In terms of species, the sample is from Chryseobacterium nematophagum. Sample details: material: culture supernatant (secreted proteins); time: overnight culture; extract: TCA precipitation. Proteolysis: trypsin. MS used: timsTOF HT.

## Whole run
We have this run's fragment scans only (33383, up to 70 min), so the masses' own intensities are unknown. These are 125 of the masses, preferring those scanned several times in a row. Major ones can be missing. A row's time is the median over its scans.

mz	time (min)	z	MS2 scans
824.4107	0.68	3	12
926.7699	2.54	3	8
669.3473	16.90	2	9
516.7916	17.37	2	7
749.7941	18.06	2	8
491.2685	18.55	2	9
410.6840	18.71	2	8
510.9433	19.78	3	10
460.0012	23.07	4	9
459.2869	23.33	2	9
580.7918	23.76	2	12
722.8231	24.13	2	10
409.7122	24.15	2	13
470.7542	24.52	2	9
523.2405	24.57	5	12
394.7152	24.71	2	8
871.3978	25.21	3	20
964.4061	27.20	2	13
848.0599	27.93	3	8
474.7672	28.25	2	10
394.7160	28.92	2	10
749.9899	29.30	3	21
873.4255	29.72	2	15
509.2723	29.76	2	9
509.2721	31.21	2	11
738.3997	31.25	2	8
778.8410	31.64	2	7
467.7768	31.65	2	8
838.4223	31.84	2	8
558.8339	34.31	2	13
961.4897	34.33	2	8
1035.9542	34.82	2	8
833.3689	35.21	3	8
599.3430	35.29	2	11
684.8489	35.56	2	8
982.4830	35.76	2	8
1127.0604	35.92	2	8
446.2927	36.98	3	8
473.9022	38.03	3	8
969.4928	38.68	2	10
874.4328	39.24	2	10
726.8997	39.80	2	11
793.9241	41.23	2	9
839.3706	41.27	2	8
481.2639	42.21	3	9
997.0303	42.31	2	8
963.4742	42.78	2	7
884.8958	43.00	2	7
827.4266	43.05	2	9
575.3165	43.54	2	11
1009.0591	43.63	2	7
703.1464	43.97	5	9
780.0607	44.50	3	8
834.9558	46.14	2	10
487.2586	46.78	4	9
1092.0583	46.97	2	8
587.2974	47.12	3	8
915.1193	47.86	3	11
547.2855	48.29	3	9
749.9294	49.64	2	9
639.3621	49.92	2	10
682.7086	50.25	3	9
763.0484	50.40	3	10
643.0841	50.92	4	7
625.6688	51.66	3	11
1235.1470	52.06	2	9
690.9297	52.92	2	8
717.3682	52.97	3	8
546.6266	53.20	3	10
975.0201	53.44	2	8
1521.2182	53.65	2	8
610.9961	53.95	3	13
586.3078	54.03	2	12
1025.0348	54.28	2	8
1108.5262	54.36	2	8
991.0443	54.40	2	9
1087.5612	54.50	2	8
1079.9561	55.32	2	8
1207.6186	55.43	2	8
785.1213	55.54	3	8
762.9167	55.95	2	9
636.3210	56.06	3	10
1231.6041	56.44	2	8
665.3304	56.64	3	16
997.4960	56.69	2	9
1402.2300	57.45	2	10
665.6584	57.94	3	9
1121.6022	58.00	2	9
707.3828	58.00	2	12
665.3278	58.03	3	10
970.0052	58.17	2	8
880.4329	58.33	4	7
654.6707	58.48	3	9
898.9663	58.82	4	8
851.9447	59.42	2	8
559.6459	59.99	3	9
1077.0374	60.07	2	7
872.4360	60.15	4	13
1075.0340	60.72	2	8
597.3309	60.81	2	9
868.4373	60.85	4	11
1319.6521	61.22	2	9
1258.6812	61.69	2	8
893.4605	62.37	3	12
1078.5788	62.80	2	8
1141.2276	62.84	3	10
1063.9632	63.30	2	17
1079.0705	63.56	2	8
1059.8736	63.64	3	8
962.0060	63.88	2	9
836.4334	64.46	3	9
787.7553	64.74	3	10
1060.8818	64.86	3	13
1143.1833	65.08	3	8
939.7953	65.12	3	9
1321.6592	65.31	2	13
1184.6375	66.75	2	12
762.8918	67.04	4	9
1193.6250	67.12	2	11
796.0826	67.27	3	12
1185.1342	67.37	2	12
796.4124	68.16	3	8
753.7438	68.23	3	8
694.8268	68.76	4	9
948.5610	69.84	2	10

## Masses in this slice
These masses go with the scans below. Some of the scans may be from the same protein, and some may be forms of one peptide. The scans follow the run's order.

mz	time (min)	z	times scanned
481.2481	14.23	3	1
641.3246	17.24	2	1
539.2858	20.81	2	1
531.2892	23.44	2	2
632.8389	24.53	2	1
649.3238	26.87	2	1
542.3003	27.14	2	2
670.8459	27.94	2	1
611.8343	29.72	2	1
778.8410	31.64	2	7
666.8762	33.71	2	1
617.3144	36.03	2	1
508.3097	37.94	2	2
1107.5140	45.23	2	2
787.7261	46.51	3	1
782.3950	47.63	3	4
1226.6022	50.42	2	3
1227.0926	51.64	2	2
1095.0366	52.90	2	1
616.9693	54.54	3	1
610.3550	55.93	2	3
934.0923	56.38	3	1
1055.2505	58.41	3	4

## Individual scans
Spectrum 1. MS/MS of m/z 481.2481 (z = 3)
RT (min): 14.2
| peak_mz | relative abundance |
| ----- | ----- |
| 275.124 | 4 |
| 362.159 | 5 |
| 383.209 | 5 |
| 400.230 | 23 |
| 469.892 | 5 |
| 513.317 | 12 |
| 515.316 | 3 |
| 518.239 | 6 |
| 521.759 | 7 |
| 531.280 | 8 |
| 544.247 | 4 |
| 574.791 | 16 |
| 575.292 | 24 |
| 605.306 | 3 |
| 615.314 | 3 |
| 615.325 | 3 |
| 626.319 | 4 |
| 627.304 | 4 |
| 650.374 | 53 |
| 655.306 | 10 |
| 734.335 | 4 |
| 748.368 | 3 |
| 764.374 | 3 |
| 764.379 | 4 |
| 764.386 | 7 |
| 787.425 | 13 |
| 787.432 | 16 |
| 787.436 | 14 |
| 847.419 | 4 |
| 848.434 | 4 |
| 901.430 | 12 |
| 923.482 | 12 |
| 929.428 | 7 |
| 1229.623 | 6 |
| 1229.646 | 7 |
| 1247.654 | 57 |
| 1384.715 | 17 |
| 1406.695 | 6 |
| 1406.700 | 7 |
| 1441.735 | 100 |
Suggested sequence: GHVSHHHHIPQR
Confidence in the match: 0.99
Other possibilities: -
From: Uncharacterized protein (D1631_15520, A0A3M7TJP1)
Interpreted peaks: {"400.230": "y(3)", "513.317": "y(4)", "650.374": "y(5)", "787.432": "y(6)", "531.280": "y(8)++", "574.791": "y(9)++", "1247.654": "y(10)", "1384.715": "y(11)", "655.306": "b(6)", "929.428": "b(8)", "521.759": "b(9)++", "383.209": "y(3)-NH3", "1229.646": "y(10)-H2O", "615.325": "y(10)-H2O++", "901.430": "a(8)", "1441.735": "precursor", "275.124": "int(HH)", "362.159": "int(SHH)"}

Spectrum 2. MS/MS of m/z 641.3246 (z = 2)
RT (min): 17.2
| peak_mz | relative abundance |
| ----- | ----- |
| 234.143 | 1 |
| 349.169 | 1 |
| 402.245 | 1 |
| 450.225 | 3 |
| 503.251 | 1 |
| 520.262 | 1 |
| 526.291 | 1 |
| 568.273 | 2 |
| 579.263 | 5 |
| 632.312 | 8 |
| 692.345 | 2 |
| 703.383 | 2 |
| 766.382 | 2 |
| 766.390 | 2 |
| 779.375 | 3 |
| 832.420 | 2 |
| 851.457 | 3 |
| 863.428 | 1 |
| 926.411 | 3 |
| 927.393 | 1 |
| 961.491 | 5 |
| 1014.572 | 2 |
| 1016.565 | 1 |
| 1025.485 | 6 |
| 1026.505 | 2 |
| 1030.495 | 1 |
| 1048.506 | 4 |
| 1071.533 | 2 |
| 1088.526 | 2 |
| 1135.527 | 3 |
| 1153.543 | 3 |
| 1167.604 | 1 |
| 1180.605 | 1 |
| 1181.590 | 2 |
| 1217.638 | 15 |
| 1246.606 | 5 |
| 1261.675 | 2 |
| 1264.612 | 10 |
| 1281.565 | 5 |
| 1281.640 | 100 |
Suggested sequence: KQVM[+15.9949]SIETDSK
Confidence in the match: 0.99
Other possibilities: -
From: Tryptophan--tRNA ligase (trpS, A0A3M7TCQ5)
Interpreted peaks: {"234.143": "y(2)", "349.169": "y(3)", "450.225": "y(4)", "579.263": "y(5)", "692.345": "y(6)", "779.375": "y(7)", "926.411": "y(8)", "1025.485": "y(9)", "1153.543": "y(10)", "703.383": "b(6)", "832.420": "b(7)", "1048.506": "b(9)", "1135.527": "b(10)", "568.273": "b(10)++", "1030.495": "b(9)-H2O", "1071.533": "b(10)-CH4SO", "632.312": "precursor-H2O++", "1281.640": "precursor"}

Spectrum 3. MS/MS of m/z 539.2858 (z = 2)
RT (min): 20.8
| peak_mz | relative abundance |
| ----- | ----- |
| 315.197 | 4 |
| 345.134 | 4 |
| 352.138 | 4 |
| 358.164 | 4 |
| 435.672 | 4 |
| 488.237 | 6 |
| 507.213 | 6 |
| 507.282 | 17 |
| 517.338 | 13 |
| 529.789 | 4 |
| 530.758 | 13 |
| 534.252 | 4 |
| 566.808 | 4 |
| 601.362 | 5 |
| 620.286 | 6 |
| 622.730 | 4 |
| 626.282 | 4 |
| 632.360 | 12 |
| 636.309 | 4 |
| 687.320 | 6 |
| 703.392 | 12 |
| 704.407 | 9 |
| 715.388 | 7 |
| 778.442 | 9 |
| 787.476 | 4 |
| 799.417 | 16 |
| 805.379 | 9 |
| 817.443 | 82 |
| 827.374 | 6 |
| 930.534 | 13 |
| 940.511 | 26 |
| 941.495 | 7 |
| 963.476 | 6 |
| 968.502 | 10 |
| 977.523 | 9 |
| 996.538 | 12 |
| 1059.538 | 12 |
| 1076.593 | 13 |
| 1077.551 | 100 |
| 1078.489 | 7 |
Suggested sequence: M[+15.9949]INADELKK
Confidence in the match: 0.99
Other possibilities: -
From: Peptidase M28 (D1632_10205, A0A3M7LB14)
Interpreted peaks: {"517.338": "y(4)", "632.360": "y(5)", "703.392": "y(6)", "817.443": "y(7)", "930.534": "y(8)", "799.417": "y(7)-H2O", "626.282": "b(6)-CH4SO", "507.282": "precursor-CH4SO++", "358.164": "int(DEL)"}

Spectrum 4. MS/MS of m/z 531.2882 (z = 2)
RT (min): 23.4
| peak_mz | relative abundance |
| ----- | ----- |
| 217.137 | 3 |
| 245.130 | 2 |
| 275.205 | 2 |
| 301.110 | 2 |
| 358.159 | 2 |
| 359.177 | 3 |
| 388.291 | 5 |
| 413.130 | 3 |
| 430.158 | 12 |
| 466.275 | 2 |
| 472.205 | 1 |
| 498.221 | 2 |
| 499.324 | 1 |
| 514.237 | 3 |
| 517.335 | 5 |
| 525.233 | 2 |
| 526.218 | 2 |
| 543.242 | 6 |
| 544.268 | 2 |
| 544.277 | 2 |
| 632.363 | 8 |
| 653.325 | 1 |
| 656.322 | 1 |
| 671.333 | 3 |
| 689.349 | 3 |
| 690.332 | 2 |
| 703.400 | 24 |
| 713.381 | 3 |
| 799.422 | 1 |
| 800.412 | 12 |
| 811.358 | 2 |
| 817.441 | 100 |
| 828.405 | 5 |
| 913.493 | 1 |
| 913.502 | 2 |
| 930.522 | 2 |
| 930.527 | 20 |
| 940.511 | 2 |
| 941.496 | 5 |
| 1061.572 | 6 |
Against scan 3, this peptide measures about 16.00 Da lighter. The peaks in common include scan 3's y(4), y(5), y(6), y(7) and y(8).
Suggested sequence: MINADELKK
Confidence in the match: 0.99
Other possibilities: -
From: Peptidase M28 (D1632_10205, A0A3M7LB14)
Interpreted peaks: {"275.205": "y(2)", "388.291": "y(3)", "517.335": "y(4)", "632.363": "y(5)", "703.400": "y(6)", "817.441": "y(7)", "930.527": "y(8)", "245.130": "b(2)", "359.177": "b(3)", "499.324": "y(4)-H2O", "799.422": "y(7)-H2O", "800.412": "y(7)-NH3", "913.502": "y(8)-NH3", "217.137": "a(2)", "1061.572": "precursor", "358.159": "int(DEL)", "430.158": "int(NADE)"}

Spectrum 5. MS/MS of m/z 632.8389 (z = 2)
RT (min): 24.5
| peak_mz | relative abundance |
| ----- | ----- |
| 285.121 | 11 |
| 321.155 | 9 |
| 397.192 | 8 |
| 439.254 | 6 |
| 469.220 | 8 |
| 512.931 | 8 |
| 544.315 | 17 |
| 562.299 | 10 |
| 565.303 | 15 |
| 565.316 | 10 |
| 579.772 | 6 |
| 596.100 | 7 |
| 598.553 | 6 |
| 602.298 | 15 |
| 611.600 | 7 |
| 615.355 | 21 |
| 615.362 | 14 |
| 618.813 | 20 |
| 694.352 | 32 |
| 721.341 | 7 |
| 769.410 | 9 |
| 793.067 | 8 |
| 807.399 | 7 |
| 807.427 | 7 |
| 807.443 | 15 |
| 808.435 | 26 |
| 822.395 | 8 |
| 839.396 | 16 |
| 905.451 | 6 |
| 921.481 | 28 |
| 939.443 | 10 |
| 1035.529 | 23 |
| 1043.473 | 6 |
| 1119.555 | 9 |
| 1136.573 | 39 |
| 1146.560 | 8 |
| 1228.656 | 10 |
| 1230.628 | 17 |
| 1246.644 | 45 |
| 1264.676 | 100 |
Suggested sequence: KTNNLELNYR
Confidence in the match: 0.99
Other possibilities: -
From: Peptidase M28 (D1632_10205, A0A3M7LB14)
Interpreted peaks: {"565.303": "y(4)", "694.352": "y(5)", "807.443": "y(6)", "921.481": "y(7)", "1035.529": "y(8)", "1136.573": "y(9)", "321.155": "y(2)-NH3", "1119.555": "y(9)-NH3", "1264.676": "precursor"}

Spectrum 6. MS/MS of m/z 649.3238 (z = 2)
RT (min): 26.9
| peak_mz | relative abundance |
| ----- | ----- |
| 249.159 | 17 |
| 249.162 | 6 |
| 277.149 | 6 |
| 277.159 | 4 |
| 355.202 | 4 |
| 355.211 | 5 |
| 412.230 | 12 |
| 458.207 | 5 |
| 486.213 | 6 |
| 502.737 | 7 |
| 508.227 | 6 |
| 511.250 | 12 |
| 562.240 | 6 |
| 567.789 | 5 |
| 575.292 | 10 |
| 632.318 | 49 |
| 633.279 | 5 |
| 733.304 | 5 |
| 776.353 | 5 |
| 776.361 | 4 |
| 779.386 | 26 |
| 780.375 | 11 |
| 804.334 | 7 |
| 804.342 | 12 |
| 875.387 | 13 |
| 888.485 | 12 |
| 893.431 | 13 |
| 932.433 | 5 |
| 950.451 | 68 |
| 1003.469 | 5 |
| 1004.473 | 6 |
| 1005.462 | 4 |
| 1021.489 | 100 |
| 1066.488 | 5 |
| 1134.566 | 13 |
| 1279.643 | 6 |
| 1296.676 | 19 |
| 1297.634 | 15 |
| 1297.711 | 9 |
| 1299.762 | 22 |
Suggested sequence: YLAGNFGYGHAK
Confidence in the match: 0.99
Other possibilities: -
From: Tryptophan--tRNA ligase (trpS, A0A3M7TCQ5)
Interpreted peaks: {"355.211": "y(3)", "412.230": "y(4)", "575.292": "y(5)", "632.318": "y(6)", "779.386": "y(7)", "893.431": "y(8)", "950.451": "y(9)", "1021.489": "y(10)", "511.250": "y(10)++", "1134.566": "y(11)", "567.789": "y(11)++", "277.159": "b(2)", "1004.473": "y(10)-NH3", "502.737": "y(10)-NH3++", "249.159": "a(2)", "1297.634": "precursor"}

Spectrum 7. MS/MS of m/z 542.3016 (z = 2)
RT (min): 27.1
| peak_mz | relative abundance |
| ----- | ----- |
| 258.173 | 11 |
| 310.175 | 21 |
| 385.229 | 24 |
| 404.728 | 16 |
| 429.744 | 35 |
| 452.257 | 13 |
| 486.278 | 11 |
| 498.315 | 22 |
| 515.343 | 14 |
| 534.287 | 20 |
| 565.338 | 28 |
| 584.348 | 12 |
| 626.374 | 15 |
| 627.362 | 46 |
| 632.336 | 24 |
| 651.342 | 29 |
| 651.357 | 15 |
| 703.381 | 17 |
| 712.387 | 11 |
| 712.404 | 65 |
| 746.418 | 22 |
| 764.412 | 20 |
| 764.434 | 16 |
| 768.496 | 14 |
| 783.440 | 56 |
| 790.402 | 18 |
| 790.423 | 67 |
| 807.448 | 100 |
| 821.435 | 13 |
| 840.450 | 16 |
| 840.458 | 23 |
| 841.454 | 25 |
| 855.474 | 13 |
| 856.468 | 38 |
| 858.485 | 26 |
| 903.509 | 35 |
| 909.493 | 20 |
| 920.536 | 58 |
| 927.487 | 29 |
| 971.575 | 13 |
Suggested sequence: GDKAFLAAYK
Confidence in the match: 0.95
Other possibilities: -
From: Peptidase M28 (D1632_10205, A0A3M7LB14)
Interpreted peaks: {"310.175": "y(2)", "452.257": "y(4)", "565.338": "y(5)", "712.404": "y(6)", "783.440": "y(7)", "632.336": "b(6)", "703.381": "b(7)"}

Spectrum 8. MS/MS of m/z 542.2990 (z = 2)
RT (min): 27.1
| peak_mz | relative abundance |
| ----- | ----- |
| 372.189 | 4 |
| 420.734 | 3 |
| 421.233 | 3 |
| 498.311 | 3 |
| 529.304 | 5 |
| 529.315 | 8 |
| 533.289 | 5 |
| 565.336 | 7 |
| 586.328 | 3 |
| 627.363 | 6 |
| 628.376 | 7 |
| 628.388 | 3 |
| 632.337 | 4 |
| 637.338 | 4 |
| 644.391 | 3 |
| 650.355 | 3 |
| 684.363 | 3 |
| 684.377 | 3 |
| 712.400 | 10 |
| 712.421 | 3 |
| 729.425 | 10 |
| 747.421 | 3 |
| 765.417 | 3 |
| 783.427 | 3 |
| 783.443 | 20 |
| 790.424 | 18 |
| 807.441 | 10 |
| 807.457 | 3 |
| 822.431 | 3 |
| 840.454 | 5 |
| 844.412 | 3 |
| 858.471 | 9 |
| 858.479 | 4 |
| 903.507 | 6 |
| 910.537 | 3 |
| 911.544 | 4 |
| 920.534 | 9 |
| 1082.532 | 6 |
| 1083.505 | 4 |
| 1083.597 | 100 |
The same precursor as scan 7 and at about the same time. The peaks in common include scan 7's b(6), y(5), y(6) and y(7).
Suggested sequence: GDKAFLAAYK
Confidence in the match: 0.99
Other possibilities: -
From: Peptidase M28 (D1632_10205, A0A3M7LB14)
Interpreted peaks: {"565.336": "y(5)", "712.400": "y(6)", "783.443": "y(7)", "911.544": "y(8)", "372.189": "b(4)", "632.337": "b(6)", "533.289": "precursor-H2O++"}

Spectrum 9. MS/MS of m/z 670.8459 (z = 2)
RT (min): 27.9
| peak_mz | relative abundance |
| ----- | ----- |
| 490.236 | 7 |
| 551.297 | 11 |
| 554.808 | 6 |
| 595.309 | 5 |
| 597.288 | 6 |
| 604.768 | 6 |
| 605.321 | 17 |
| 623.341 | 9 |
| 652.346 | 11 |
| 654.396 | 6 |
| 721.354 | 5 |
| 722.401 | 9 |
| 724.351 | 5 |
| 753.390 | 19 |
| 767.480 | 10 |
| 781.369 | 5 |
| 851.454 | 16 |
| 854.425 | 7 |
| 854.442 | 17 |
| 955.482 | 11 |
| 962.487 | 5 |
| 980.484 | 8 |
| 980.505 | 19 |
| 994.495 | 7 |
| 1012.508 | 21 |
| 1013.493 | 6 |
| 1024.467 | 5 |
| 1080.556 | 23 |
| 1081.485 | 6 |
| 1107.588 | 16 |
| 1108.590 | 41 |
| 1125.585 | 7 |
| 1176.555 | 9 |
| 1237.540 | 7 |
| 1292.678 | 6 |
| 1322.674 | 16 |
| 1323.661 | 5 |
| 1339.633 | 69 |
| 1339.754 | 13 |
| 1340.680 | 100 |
Suggested sequence: TNLGTTTTGATFR
Confidence in the match: 0.99
Other possibilities: -
From: T9SS C-terminal target domain-containing protein (D1632_17445, A0A3M7L9E5)
Interpreted peaks: {"551.297": "y(5)", "652.346": "y(6)", "753.390": "y(7)", "854.442": "y(8)", "955.482": "y(9)", "1012.508": "y(10)", "1125.585": "y(11)", "994.495": "y(10)-H2O", "1107.588": "y(11)-H2O", "1340.680": "precursor"}
Likely interfering peptide: NFGENGEATFEK, 2+, precursor 671.80. Ions: y(5) 595.309, y(6) 724.351, y(7) 781.369, y(9) 1024.467, y(10) 1081.485

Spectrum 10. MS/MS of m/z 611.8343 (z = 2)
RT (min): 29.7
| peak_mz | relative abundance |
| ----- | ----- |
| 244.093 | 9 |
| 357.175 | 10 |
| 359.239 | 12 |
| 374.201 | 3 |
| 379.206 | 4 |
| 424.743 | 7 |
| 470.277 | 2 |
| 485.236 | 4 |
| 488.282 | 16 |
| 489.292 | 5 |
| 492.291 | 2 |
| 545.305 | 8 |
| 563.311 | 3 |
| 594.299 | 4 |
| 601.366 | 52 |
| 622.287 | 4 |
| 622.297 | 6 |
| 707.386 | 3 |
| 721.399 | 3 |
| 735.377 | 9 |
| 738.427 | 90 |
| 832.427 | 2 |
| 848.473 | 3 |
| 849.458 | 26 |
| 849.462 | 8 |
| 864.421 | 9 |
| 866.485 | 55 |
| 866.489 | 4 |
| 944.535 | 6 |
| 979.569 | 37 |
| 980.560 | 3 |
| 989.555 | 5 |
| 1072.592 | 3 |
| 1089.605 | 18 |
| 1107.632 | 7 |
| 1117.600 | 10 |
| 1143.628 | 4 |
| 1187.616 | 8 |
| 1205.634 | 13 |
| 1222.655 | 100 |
Suggested sequence: DQLQHLEIAR
Confidence in the match: 0.99
Other possibilities: -
From: Tryptophan--tRNA ligase (trpS, A0A3M7TCQ5)
Interpreted peaks: {"359.239": "y(3)", "488.282": "y(4)", "601.366": "y(5)", "738.427": "y(6)", "866.485": "y(7)", "979.569": "y(8)", "1107.632": "y(9)", "244.093": "b(2)", "357.175": "b(3)", "485.236": "b(4)", "622.297": "b(5)", "735.377": "b(6)", "864.421": "b(7)", "470.277": "y(4)-H2O", "721.399": "y(6)-NH3", "848.473": "y(7)-H2O", "849.458": "y(7)-NH3", "424.743": "y(7)-H2O++", "594.299": "a(5)", "707.386": "a(6)", "1222.655": "precursor", "379.206": "int(LQH)", "492.291": "int(LQHL)"}

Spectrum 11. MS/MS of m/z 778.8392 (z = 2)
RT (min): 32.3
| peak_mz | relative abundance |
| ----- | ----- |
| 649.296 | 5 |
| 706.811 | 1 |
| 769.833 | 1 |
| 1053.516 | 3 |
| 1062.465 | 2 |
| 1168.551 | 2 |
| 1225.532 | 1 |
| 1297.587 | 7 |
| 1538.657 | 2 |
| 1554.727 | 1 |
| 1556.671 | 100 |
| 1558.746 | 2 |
Suggested sequence: none found

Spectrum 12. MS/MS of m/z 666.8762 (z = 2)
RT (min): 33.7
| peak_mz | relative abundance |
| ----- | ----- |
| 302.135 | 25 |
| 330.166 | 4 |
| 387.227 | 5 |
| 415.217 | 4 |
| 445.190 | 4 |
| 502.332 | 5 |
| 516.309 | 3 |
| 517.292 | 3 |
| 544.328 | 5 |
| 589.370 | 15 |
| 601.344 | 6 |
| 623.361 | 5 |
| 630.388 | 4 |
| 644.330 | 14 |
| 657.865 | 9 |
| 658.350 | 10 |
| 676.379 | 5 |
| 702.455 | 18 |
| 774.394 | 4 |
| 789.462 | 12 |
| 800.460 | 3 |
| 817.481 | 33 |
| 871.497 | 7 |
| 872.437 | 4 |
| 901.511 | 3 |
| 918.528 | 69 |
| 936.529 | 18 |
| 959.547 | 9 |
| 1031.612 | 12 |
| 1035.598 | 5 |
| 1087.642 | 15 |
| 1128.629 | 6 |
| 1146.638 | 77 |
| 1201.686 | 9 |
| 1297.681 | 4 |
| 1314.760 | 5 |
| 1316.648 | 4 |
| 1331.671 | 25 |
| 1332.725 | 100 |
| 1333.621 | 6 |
Suggested sequence: SVDITDLSNIKK
Confidence in the match: 0.99
Other possibilities: -
From: T9SS C-terminal target domain-containing protein (D1632_17445, A0A3M7L9E5)
Interpreted peaks: {"502.332": "y(4)", "589.370": "y(5)", "702.455": "y(6)", "817.481": "y(7)", "918.528": "y(8)", "1031.612": "y(9)", "516.309": "y(9)++", "1146.638": "y(10)", "623.361": "y(11)++", "302.135": "b(3)", "415.217": "b(4)", "800.460": "y(7)-NH3", "1128.629": "y(10)-H2O", "387.227": "a(4)", "657.865": "precursor-H2O++", "330.166": "int(DIT)", "445.190": "int(DITD)"}

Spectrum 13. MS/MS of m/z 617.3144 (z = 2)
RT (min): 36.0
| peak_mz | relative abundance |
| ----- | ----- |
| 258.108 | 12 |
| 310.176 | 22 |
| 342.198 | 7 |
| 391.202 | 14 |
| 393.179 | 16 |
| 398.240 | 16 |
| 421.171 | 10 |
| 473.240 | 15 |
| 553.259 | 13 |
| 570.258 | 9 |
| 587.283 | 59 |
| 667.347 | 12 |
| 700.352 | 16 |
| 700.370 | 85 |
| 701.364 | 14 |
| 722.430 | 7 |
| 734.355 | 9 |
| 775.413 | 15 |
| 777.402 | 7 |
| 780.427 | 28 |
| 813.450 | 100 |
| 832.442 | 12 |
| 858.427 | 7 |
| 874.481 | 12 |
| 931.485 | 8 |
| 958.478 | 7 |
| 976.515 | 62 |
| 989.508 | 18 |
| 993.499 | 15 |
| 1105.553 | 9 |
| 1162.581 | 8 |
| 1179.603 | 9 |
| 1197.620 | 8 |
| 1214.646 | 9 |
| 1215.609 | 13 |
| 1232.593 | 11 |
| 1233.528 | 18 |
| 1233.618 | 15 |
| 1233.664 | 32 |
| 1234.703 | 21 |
Suggested sequence: AGEYIINYYK
Confidence in the match: 0.99
Other possibilities: -
From: Peptidase M28 (D1632_10205, A0A3M7LB14)
Interpreted peaks: {"310.176": "y(2)", "473.240": "y(3)", "587.283": "y(4)", "700.370": "y(5)", "813.450": "y(6)", "976.515": "y(7)", "1105.553": "y(8)", "1162.581": "y(9)", "258.108": "b(3)", "421.171": "b(4)", "570.258": "y(4)-NH3", "393.179": "a(4)", "1233.618": "precursor"}

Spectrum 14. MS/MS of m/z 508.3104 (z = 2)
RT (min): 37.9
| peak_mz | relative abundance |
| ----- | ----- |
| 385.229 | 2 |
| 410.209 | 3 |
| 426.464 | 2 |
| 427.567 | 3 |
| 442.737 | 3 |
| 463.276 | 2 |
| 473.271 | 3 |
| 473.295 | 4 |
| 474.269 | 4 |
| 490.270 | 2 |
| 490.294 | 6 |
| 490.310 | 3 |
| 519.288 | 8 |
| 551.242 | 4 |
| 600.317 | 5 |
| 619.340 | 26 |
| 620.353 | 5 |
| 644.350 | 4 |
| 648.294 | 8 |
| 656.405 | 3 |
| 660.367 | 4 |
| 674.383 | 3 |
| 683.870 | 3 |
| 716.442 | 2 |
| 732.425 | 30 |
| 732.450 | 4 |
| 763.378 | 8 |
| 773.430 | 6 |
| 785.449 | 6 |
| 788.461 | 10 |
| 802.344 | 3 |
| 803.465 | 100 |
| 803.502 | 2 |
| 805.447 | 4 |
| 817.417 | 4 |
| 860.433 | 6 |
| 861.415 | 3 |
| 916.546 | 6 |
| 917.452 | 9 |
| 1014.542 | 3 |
Suggested sequence: VIAIETLTR
Confidence in the match: 0.99
Other possibilities: -
From: Tryptophan--tRNA ligase (trpS, A0A3M7TCQ5)
Interpreted peaks: {"490.294": "y(4)", "619.340": "y(5)", "732.425": "y(6)", "803.465": "y(7)", "916.546": "y(8)", "473.271": "y(4)-NH3", "785.449": "y(7)-H2O"}

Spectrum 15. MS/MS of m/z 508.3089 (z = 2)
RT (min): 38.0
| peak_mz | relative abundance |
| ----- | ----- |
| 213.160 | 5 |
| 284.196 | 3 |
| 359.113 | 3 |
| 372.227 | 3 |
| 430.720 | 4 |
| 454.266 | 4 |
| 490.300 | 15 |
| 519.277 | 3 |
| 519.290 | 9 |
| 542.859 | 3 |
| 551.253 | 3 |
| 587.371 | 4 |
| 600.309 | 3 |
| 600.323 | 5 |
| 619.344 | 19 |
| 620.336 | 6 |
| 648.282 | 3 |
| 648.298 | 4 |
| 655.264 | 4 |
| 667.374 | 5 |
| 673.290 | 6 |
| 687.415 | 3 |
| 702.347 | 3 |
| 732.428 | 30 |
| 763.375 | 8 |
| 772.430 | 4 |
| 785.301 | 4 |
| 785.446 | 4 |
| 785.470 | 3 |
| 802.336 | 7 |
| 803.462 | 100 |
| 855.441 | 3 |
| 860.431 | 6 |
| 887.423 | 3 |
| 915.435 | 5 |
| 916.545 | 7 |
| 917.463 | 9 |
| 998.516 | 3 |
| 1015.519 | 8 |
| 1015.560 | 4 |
Same precursor as scan 14 and at about the same time. Shared peaks include scan 14's y(4), y(5), y(6), y(7) and y(8).
Suggested sequence: VIAIETLTR
Confidence in the match: 0.99
Other possibilities: -
From: Tryptophan--tRNA ligase (trpS, A0A3M7TCQ5)
Interpreted peaks: {"490.300": "y(4)", "619.344": "y(5)", "732.428": "y(6)", "803.462": "y(7)", "916.545": "y(8)", "213.160": "b(2)", "284.196": "b(3)", "372.227": "y(3)-NH3", "785.446": "y(7)-H2O"}

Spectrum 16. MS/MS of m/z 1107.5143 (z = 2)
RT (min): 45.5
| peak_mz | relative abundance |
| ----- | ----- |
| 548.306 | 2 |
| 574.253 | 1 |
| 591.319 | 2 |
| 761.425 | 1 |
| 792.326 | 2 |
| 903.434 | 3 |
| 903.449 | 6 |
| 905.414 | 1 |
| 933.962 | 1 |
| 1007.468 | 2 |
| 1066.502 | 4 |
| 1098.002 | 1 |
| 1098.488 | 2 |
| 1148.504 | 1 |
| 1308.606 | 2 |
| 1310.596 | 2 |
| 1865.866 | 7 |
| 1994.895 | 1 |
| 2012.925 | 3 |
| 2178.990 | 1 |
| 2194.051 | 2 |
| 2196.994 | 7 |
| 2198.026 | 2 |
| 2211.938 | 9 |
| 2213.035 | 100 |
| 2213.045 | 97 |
Suggested sequence: AEFPESMLNQYPEESINSK at M+1
Confidence in the match: 0.90
Other possibilities: -
From: ROK family protein (D1632_01610, A0A3M7LF31)
Interpreted peaks: {"548.306": "y(5)", "903.449": "y(8)", "1066.502": "y(9)", "1308.606": "y(11)", "1865.866": "y(16)", "2012.925": "y(17)", "574.253": "b(5)", "792.326": "b(7)", "905.414": "b(8)", "1310.596": "b(11)", "1994.895": "y(17)-H2O", "1098.002": "precursor-H2O++", "1098.488": "precursor-NH3++"}

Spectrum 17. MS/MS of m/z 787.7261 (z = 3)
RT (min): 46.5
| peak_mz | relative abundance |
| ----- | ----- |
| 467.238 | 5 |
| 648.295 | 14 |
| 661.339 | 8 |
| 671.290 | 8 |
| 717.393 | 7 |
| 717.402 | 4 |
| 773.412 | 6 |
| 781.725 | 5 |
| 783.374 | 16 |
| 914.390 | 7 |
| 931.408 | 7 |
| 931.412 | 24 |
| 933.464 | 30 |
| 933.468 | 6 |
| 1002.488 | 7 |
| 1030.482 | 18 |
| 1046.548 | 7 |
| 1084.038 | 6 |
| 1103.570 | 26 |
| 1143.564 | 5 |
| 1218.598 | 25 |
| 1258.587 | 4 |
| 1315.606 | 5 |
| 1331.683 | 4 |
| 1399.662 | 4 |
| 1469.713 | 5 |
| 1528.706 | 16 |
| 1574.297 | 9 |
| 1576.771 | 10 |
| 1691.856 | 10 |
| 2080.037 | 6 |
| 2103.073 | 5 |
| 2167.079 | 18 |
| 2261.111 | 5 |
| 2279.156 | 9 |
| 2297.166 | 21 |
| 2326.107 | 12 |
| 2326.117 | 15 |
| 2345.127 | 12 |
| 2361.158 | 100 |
Suggested sequence: GHSQNFLM[+15.9949]VLDGISEEDAVKR
Confidence in the match: 0.99
Other possibilities: -
From: DinB family protein (D1632_12825, A0A3M7L6W8)
Interpreted peaks: {"717.393": "y(6)", "933.464": "y(8)", "467.238": "y(8)++", "1046.548": "y(9)", "1103.570": "y(10)", "1218.598": "y(11)", "1331.683": "y(12)", "2080.037": "y(18)", "2167.079": "y(19)", "1084.038": "y(19)++", "671.290": "b(6)", "931.408": "b(8)", "1030.482": "b(9)", "1143.564": "b(10)", "1258.587": "b(11)", "1315.606": "b(12)", "2103.073": "y(19)-CH4SO", "914.390": "b(8)-NH3", "1002.488": "a(9)", "781.725": "precursor-H2O+++", "2361.158": "precursor"}

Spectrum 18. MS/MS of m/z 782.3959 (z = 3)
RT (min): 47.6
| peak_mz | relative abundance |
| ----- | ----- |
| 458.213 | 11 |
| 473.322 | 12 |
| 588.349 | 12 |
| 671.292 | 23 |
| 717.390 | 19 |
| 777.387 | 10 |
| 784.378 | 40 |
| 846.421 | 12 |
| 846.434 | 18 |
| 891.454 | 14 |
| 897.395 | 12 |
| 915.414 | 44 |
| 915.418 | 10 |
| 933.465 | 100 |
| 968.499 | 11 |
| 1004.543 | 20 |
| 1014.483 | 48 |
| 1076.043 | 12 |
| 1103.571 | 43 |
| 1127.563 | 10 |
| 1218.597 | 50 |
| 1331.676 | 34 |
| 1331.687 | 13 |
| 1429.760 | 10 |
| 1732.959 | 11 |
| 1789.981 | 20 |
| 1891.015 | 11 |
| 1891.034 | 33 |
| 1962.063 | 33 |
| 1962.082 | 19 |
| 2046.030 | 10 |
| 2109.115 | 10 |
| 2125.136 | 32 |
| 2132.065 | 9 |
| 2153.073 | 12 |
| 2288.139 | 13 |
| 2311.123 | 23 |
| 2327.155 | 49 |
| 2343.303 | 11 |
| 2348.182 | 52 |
Compared with scan 17, the neutral mass is about 15.99 Da lighter. The peaks in common include that scan's b(6), y(6), y(8), y(10), y(11) and y(12). Shifted by that mass, divided by the ion's charge: scan 17's b(8) to 915.414, b(9) to 1014.483, b(10) to 1127.563, y(19)++ to 1076.043.
Suggested sequence: GHSQNFLMVLDGISEEDAVKR
Confidence in the match: 0.99
Other possibilities: -
From: DinB family protein (D1632_12825, A0A3M7L6W8)
Interpreted peaks: {"473.322": "y(4)", "588.349": "y(5)", "717.390": "y(6)", "846.434": "y(7)", "933.465": "y(8)", "1103.571": "y(10)", "1218.597": "y(11)", "1331.676": "y(12)", "968.499": "y(17)++", "1076.043": "y(19)++", "2288.139": "y(20)", "671.292": "b(6)", "784.378": "b(7)", "915.414": "b(8)", "458.213": "b(8)++", "1014.483": "b(9)", "1127.563": "b(10)", "2046.030": "y(18)-H2O"}

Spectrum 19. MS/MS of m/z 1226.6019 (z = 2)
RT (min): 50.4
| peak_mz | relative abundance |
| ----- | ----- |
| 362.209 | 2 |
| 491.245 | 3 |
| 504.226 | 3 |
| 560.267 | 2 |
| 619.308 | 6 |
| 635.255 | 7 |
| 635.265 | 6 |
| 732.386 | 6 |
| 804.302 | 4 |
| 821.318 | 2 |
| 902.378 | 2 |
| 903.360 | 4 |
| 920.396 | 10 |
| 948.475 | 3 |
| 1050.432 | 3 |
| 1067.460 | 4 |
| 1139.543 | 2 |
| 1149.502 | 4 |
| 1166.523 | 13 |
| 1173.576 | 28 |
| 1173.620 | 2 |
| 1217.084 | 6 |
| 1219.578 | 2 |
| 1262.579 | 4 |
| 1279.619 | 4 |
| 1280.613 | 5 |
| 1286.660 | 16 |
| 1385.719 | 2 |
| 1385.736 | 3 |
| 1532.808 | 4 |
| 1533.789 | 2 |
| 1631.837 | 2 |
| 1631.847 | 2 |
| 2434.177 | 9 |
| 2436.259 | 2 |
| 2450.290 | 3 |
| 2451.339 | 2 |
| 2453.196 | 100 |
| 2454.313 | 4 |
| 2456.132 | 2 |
Suggested sequence: FNNQMGEVFVLPQSELQENTK
Confidence in the match: 0.99
Other possibilities: -
From: Tryptophan--tRNA ligase (trpS, A0A3M7TCQ5)
Interpreted peaks: {"362.209": "y(3)", "491.245": "y(4)", "619.308": "y(5)", "732.386": "y(6)", "948.475": "y(8)", "1173.576": "y(10)", "1286.660": "y(11)", "1385.719": "y(12)", "1532.808": "y(13)", "1631.847": "y(14)", "504.226": "b(4)", "635.265": "b(5)", "821.318": "b(7)", "920.396": "b(8)", "1067.460": "b(9)", "1166.523": "b(10)", "1279.619": "b(11)", "804.302": "b(7)-NH3", "902.378": "b(8)-H2O", "903.360": "b(8)-NH3", "1050.432": "b(9)-NH3", "1149.502": "b(10)-NH3", "1262.579": "b(11)-NH3", "1280.613": "b(11) M+1"}

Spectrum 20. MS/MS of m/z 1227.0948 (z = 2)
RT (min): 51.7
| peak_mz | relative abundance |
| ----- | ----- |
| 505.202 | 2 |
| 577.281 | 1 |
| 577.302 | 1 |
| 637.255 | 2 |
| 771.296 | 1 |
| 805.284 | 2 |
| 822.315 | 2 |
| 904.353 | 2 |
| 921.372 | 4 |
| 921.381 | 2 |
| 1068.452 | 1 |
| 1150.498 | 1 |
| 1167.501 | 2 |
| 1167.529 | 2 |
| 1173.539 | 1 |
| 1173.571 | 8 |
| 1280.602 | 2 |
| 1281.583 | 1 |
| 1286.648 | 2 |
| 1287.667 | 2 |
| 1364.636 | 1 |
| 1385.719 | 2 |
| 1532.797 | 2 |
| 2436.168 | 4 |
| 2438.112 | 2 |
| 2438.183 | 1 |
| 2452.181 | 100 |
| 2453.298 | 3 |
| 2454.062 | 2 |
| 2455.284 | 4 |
Suggested sequence: FNNQ[+0.9840]MGEVFVLPQSELQENTK
Confidence in the match: 0.35
Other possibilities: FN[+0.9840]NQMGEVFVLPQSELQENTK (confidence 0.25); FNN[+0.9840]QMGEVFVLPQSELQENTK (confidence 0.25)
Positional isomers that this scan does not fully resolve.
From: Tryptophan--tRNA ligase (trpS, A0A3M7TCQ5)
Interpreted peaks (top candidate): {"1173.571": "y(10)", "1286.648": "y(11)", "1385.719": "y(12)", "1532.797": "y(13)", "505.202": "b(4)", "822.315": "b(7)", "921.381": "b(8)", "1068.452": "b(9)", "1167.501": "b(10)", "1280.602": "b(11)", "805.284": "b(7)-NH3", "904.353": "b(8)-NH3", "1150.498": "b(10)-NH3"}

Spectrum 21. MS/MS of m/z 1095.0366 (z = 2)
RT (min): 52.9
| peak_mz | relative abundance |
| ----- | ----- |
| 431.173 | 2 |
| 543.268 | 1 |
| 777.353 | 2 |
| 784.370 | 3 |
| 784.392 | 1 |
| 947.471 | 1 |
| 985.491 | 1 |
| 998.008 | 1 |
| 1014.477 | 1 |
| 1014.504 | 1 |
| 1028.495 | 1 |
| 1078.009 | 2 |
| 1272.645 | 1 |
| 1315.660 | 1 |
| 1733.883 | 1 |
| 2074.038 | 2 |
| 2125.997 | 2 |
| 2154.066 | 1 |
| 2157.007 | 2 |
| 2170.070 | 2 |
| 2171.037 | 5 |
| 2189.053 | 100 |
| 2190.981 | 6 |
Compared with scan 18, the neutral mass is about 156.11 Da lighter. The peaks in common include that scan's b(7) and b(9). Shifted by that mass, divided by the ion's charge: scan 18's y(8) to 777.353 (y(7) here), y(10) to 947.471 (y(9) here), y(19)++ to 998.008 (y(18)++ here).
Suggested sequence: GHSQNFLMVLDGISEEDAVK
Confidence in the match: 0.90
Other possibilities: -
From: DinB family protein (D1632_12825, A0A3M7L6W8)
Interpreted peaks: {"777.353": "y(7)", "947.471": "y(9)", "998.008": "y(18)++", "784.370": "b(7)", "1014.477": "b(9)", "543.268": "y(5)-H2O", "2189.053": "precursor"}

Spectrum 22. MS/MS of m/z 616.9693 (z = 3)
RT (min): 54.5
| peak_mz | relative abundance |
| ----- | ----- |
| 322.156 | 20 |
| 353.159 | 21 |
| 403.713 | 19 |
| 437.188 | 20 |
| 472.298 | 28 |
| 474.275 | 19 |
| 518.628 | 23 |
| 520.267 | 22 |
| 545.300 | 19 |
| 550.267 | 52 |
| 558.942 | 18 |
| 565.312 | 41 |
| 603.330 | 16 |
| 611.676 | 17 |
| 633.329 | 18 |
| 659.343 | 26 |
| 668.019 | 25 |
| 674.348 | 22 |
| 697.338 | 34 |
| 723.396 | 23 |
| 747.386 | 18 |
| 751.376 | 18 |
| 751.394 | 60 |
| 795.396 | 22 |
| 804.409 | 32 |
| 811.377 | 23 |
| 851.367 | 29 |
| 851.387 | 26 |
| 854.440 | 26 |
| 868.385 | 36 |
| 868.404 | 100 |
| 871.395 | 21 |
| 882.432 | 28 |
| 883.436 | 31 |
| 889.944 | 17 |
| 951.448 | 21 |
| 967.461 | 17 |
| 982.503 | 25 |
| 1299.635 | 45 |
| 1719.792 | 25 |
Suggested sequence: TNHIVWMVGNFLDM[+15.9949]R
Confidence in the match: 0.99
Other possibilities: -
From: DinB family protein (D1632_12825, A0A3M7L6W8)
Interpreted peaks: {"322.156": "y(2)", "437.188": "y(3)", "550.267": "y(4)", "697.338": "y(5)", "811.377": "y(6)", "868.404": "y(7)", "967.461": "y(8)", "353.159": "b(3)", "565.312": "b(5)", "751.394": "b(6)", "882.432": "b(7)", "1299.635": "b(11)", "747.386": "y(6)-CH4SO", "804.409": "y(7)-CH4SO", "851.367": "y(7)-NH3", "723.396": "a(6)", "854.440": "a(7)", "883.436": "b(7) M+1"}

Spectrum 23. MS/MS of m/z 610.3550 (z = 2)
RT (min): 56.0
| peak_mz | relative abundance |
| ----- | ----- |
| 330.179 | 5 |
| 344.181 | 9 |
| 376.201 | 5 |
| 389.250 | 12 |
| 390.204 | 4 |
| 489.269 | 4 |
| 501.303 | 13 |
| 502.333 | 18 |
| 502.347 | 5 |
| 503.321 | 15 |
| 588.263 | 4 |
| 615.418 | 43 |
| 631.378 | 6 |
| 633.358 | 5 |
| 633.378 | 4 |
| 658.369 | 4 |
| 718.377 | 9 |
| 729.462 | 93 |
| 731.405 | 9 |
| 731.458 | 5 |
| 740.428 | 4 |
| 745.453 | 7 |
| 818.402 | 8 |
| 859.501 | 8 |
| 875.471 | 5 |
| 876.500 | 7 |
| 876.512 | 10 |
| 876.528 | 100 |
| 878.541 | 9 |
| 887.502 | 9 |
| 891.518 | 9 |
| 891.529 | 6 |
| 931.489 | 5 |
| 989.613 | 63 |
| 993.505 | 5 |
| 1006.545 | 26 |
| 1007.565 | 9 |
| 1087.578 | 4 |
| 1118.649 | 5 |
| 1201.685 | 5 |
Suggested sequence: TELFNLILTR
Confidence in the match: 0.99
Other possibilities: -
From: Tryptophan--tRNA ligase (trpS, A0A3M7TCQ5)
Interpreted peaks: {"389.250": "y(3)", "502.333": "y(4)", "615.418": "y(5)", "729.462": "y(6)", "876.528": "y(7)", "989.613": "y(8)", "1118.649": "y(9)", "344.181": "b(3)", "718.377": "b(6)", "859.501": "y(7)-NH3", "588.263": "b(5)-NH3", "390.204": "int(ELF)"}
Likely interfering peptide: IATLDVMGVLDAMPEKK, 3+, precursor 611.00. Ions: y(4) 501.303, y(7) 818.402, y(8) 931.489, y(10) 1087.578

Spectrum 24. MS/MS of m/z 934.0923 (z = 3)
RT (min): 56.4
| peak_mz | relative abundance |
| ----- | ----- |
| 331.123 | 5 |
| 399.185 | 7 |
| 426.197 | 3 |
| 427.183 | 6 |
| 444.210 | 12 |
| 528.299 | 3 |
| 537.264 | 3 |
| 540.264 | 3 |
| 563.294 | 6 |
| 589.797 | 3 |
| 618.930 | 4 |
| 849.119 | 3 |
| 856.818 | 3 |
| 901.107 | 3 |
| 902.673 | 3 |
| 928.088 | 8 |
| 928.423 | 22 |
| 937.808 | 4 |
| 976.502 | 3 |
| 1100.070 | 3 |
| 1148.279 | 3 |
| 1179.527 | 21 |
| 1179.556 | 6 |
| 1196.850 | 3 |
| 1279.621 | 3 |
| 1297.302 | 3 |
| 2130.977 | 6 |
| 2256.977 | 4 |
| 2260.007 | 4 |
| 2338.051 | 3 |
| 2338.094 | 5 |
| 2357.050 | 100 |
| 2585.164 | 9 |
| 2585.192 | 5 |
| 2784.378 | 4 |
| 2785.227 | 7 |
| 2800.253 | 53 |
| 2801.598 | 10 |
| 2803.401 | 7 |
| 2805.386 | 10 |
Suggested sequence: QSDIPETC[+57.0215]ELSWHLSC[+57.0215]FFPYQR
Confidence in the match: 0.90
Other possibilities: -
From: Tryptophan--tRNA ligase (trpS, A0A3M7TCQ5)
Interpreted peaks: {"563.294": "y(4)", "2130.977": "y(16)", "2260.007": "y(17)", "2357.050": "y(18)", "2585.164": "y(20)", "331.123": "b(3)", "444.210": "b(4)", "426.197": "b(4)-H2O", "427.183": "b(4)-NH3", "928.088": "precursor-H2O+++", "928.423": "precursor-NH3+++", "2800.253": "precursor"}

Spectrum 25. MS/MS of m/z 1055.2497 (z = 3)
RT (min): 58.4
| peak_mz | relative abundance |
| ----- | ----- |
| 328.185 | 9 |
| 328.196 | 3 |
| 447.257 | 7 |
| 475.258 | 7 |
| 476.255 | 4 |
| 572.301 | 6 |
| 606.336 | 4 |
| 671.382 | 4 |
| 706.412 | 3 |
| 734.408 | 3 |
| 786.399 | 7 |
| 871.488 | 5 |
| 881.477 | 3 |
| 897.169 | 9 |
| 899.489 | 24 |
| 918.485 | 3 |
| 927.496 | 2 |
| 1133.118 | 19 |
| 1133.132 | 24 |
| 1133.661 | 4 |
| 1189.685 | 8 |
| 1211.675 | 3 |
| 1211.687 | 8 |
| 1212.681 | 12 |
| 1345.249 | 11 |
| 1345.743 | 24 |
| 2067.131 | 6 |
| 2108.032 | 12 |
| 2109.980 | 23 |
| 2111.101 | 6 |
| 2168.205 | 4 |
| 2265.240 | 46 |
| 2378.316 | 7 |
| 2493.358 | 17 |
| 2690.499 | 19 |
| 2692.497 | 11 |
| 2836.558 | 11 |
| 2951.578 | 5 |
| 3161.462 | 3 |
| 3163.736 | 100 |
Suggested sequence: VLDFPVDLPTGPITSTVTVPSTAVENKPLR
Confidence in the match: 0.90
Other possibilities: -
From: T9SS C-terminal target domain-containing protein (D1632_17445, A0A3M7L9E5)
Interpreted peaks: {"1211.675": "y(11)", "606.336": "y(11)++", "706.412": "y(13)++", "2067.131": "y(20)", "2168.205": "y(21)", "2265.240": "y(22)", "1133.132": "y(22)++", "2378.316": "y(23)", "1189.685": "y(23)++", "2493.358": "y(24)", "1345.249": "y(26)++", "2836.558": "y(27)", "2951.578": "y(28)", "328.185": "b(3)", "475.258": "b(4)", "572.301": "b(5)", "671.382": "b(6)", "786.399": "b(7)", "899.489": "b(8)", "881.477": "b(8)-H2O", "447.257": "a(4)", "871.488": "a(8)", "3163.736": "precursor", "1345.743": "y(26)++ M+1"}

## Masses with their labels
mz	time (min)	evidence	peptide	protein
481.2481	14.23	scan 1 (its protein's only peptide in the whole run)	GHVSHHHHIPQR	Uncharacterized protein (A0A3M7TJP1) (rests on one peptide)
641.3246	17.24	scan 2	KQVM[+15.9949]SIETDSK	trpS
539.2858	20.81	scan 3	M[+15.9949]INADELKK	Peptidase M28 (A0A3M7LB14)
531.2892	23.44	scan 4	MINADELKK	Peptidase M28 (A0A3M7LB14)
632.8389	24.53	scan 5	KTNNLELNYR	Peptidase M28 (A0A3M7LB14)
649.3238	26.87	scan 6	YLAGNFGYGHAK	trpS
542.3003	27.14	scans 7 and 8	GDKAFLAAYK	Peptidase M28 (A0A3M7LB14)
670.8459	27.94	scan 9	TNLGTTTTGATFR	T9SS C-terminal target domain-containing protein (A0A3M7L9E5)
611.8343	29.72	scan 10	DQLQHLEIAR	trpS
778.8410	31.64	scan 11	unassigned	-
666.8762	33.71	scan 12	SVDITDLSNIKK	T9SS C-terminal target domain-containing protein (A0A3M7L9E5)
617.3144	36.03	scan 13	AGEYIINYYK	Peptidase M28 (A0A3M7LB14)
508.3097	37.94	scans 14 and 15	VIAIETLTR	trpS
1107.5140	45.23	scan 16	AEFPESMLNQYPEESINSK at M+1	ROK family protein (A0A3M7LF31)
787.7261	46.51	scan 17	GHSQNFLM[+15.9949]VLDGISEEDAVKR	DinB family protein (A0A3M7L6W8)
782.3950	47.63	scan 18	GHSQNFLMVLDGISEEDAVKR	DinB family protein (A0A3M7L6W8)
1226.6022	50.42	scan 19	FNNQMGEVFVLPQSELQENTK	trpS
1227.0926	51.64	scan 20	FNNQ[+0.9840]MGEVFVLPQSELQENTK (site uncertain)	trpS
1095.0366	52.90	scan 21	GHSQNFLMVLDGISEEDAVK	DinB family protein (A0A3M7L6W8)
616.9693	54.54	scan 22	TNHIVWMVGNFLDM[+15.9949]R	DinB family protein (A0A3M7L6W8)
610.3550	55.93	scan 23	TELFNLILTR	trpS
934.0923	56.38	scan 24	QSDIPETC[+57.0215]ELSWHLSC[+57.0215]FFPYQR	trpS
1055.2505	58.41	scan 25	VLDFPVDLPTGPITSTVTVPSTAVENKPLR	T9SS C-terminal target domain-containing protein (A0A3M7L9E5)

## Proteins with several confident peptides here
- Scans 2, 6, 10, 14, 15, 19, 20, 23 and 24: 7 peptides of Tryptophan--tRNA ligase (trpS, A0A3M7TCQ5). These scans cover residues 82-103, 148-157, 163-183, 212-222, 255-276 and 307-315 of its 322 residues.
- Scans 3, 4, 5, 7, 8 and 13: 4 peptides of Peptidase M28 (D1632_10205, A0A3M7LB14). These scans cover residues 38-56, 79-88 and 262-271 of its 349 residues.
- Scans 9, 12 and 25: 3 peptides of T9SS C-terminal target domain-containing protein (D1632_17445, A0A3M7L9E5). These scans cover residues 34-45, 480-492 and 838-867 of its 990 residues.
- Scans 17, 18, 21 and 22: 3 peptides of DinB family protein (D1632_12825, A0A3M7L6W8). These scans cover residues 18-38 and 43-57 of its 174 residues.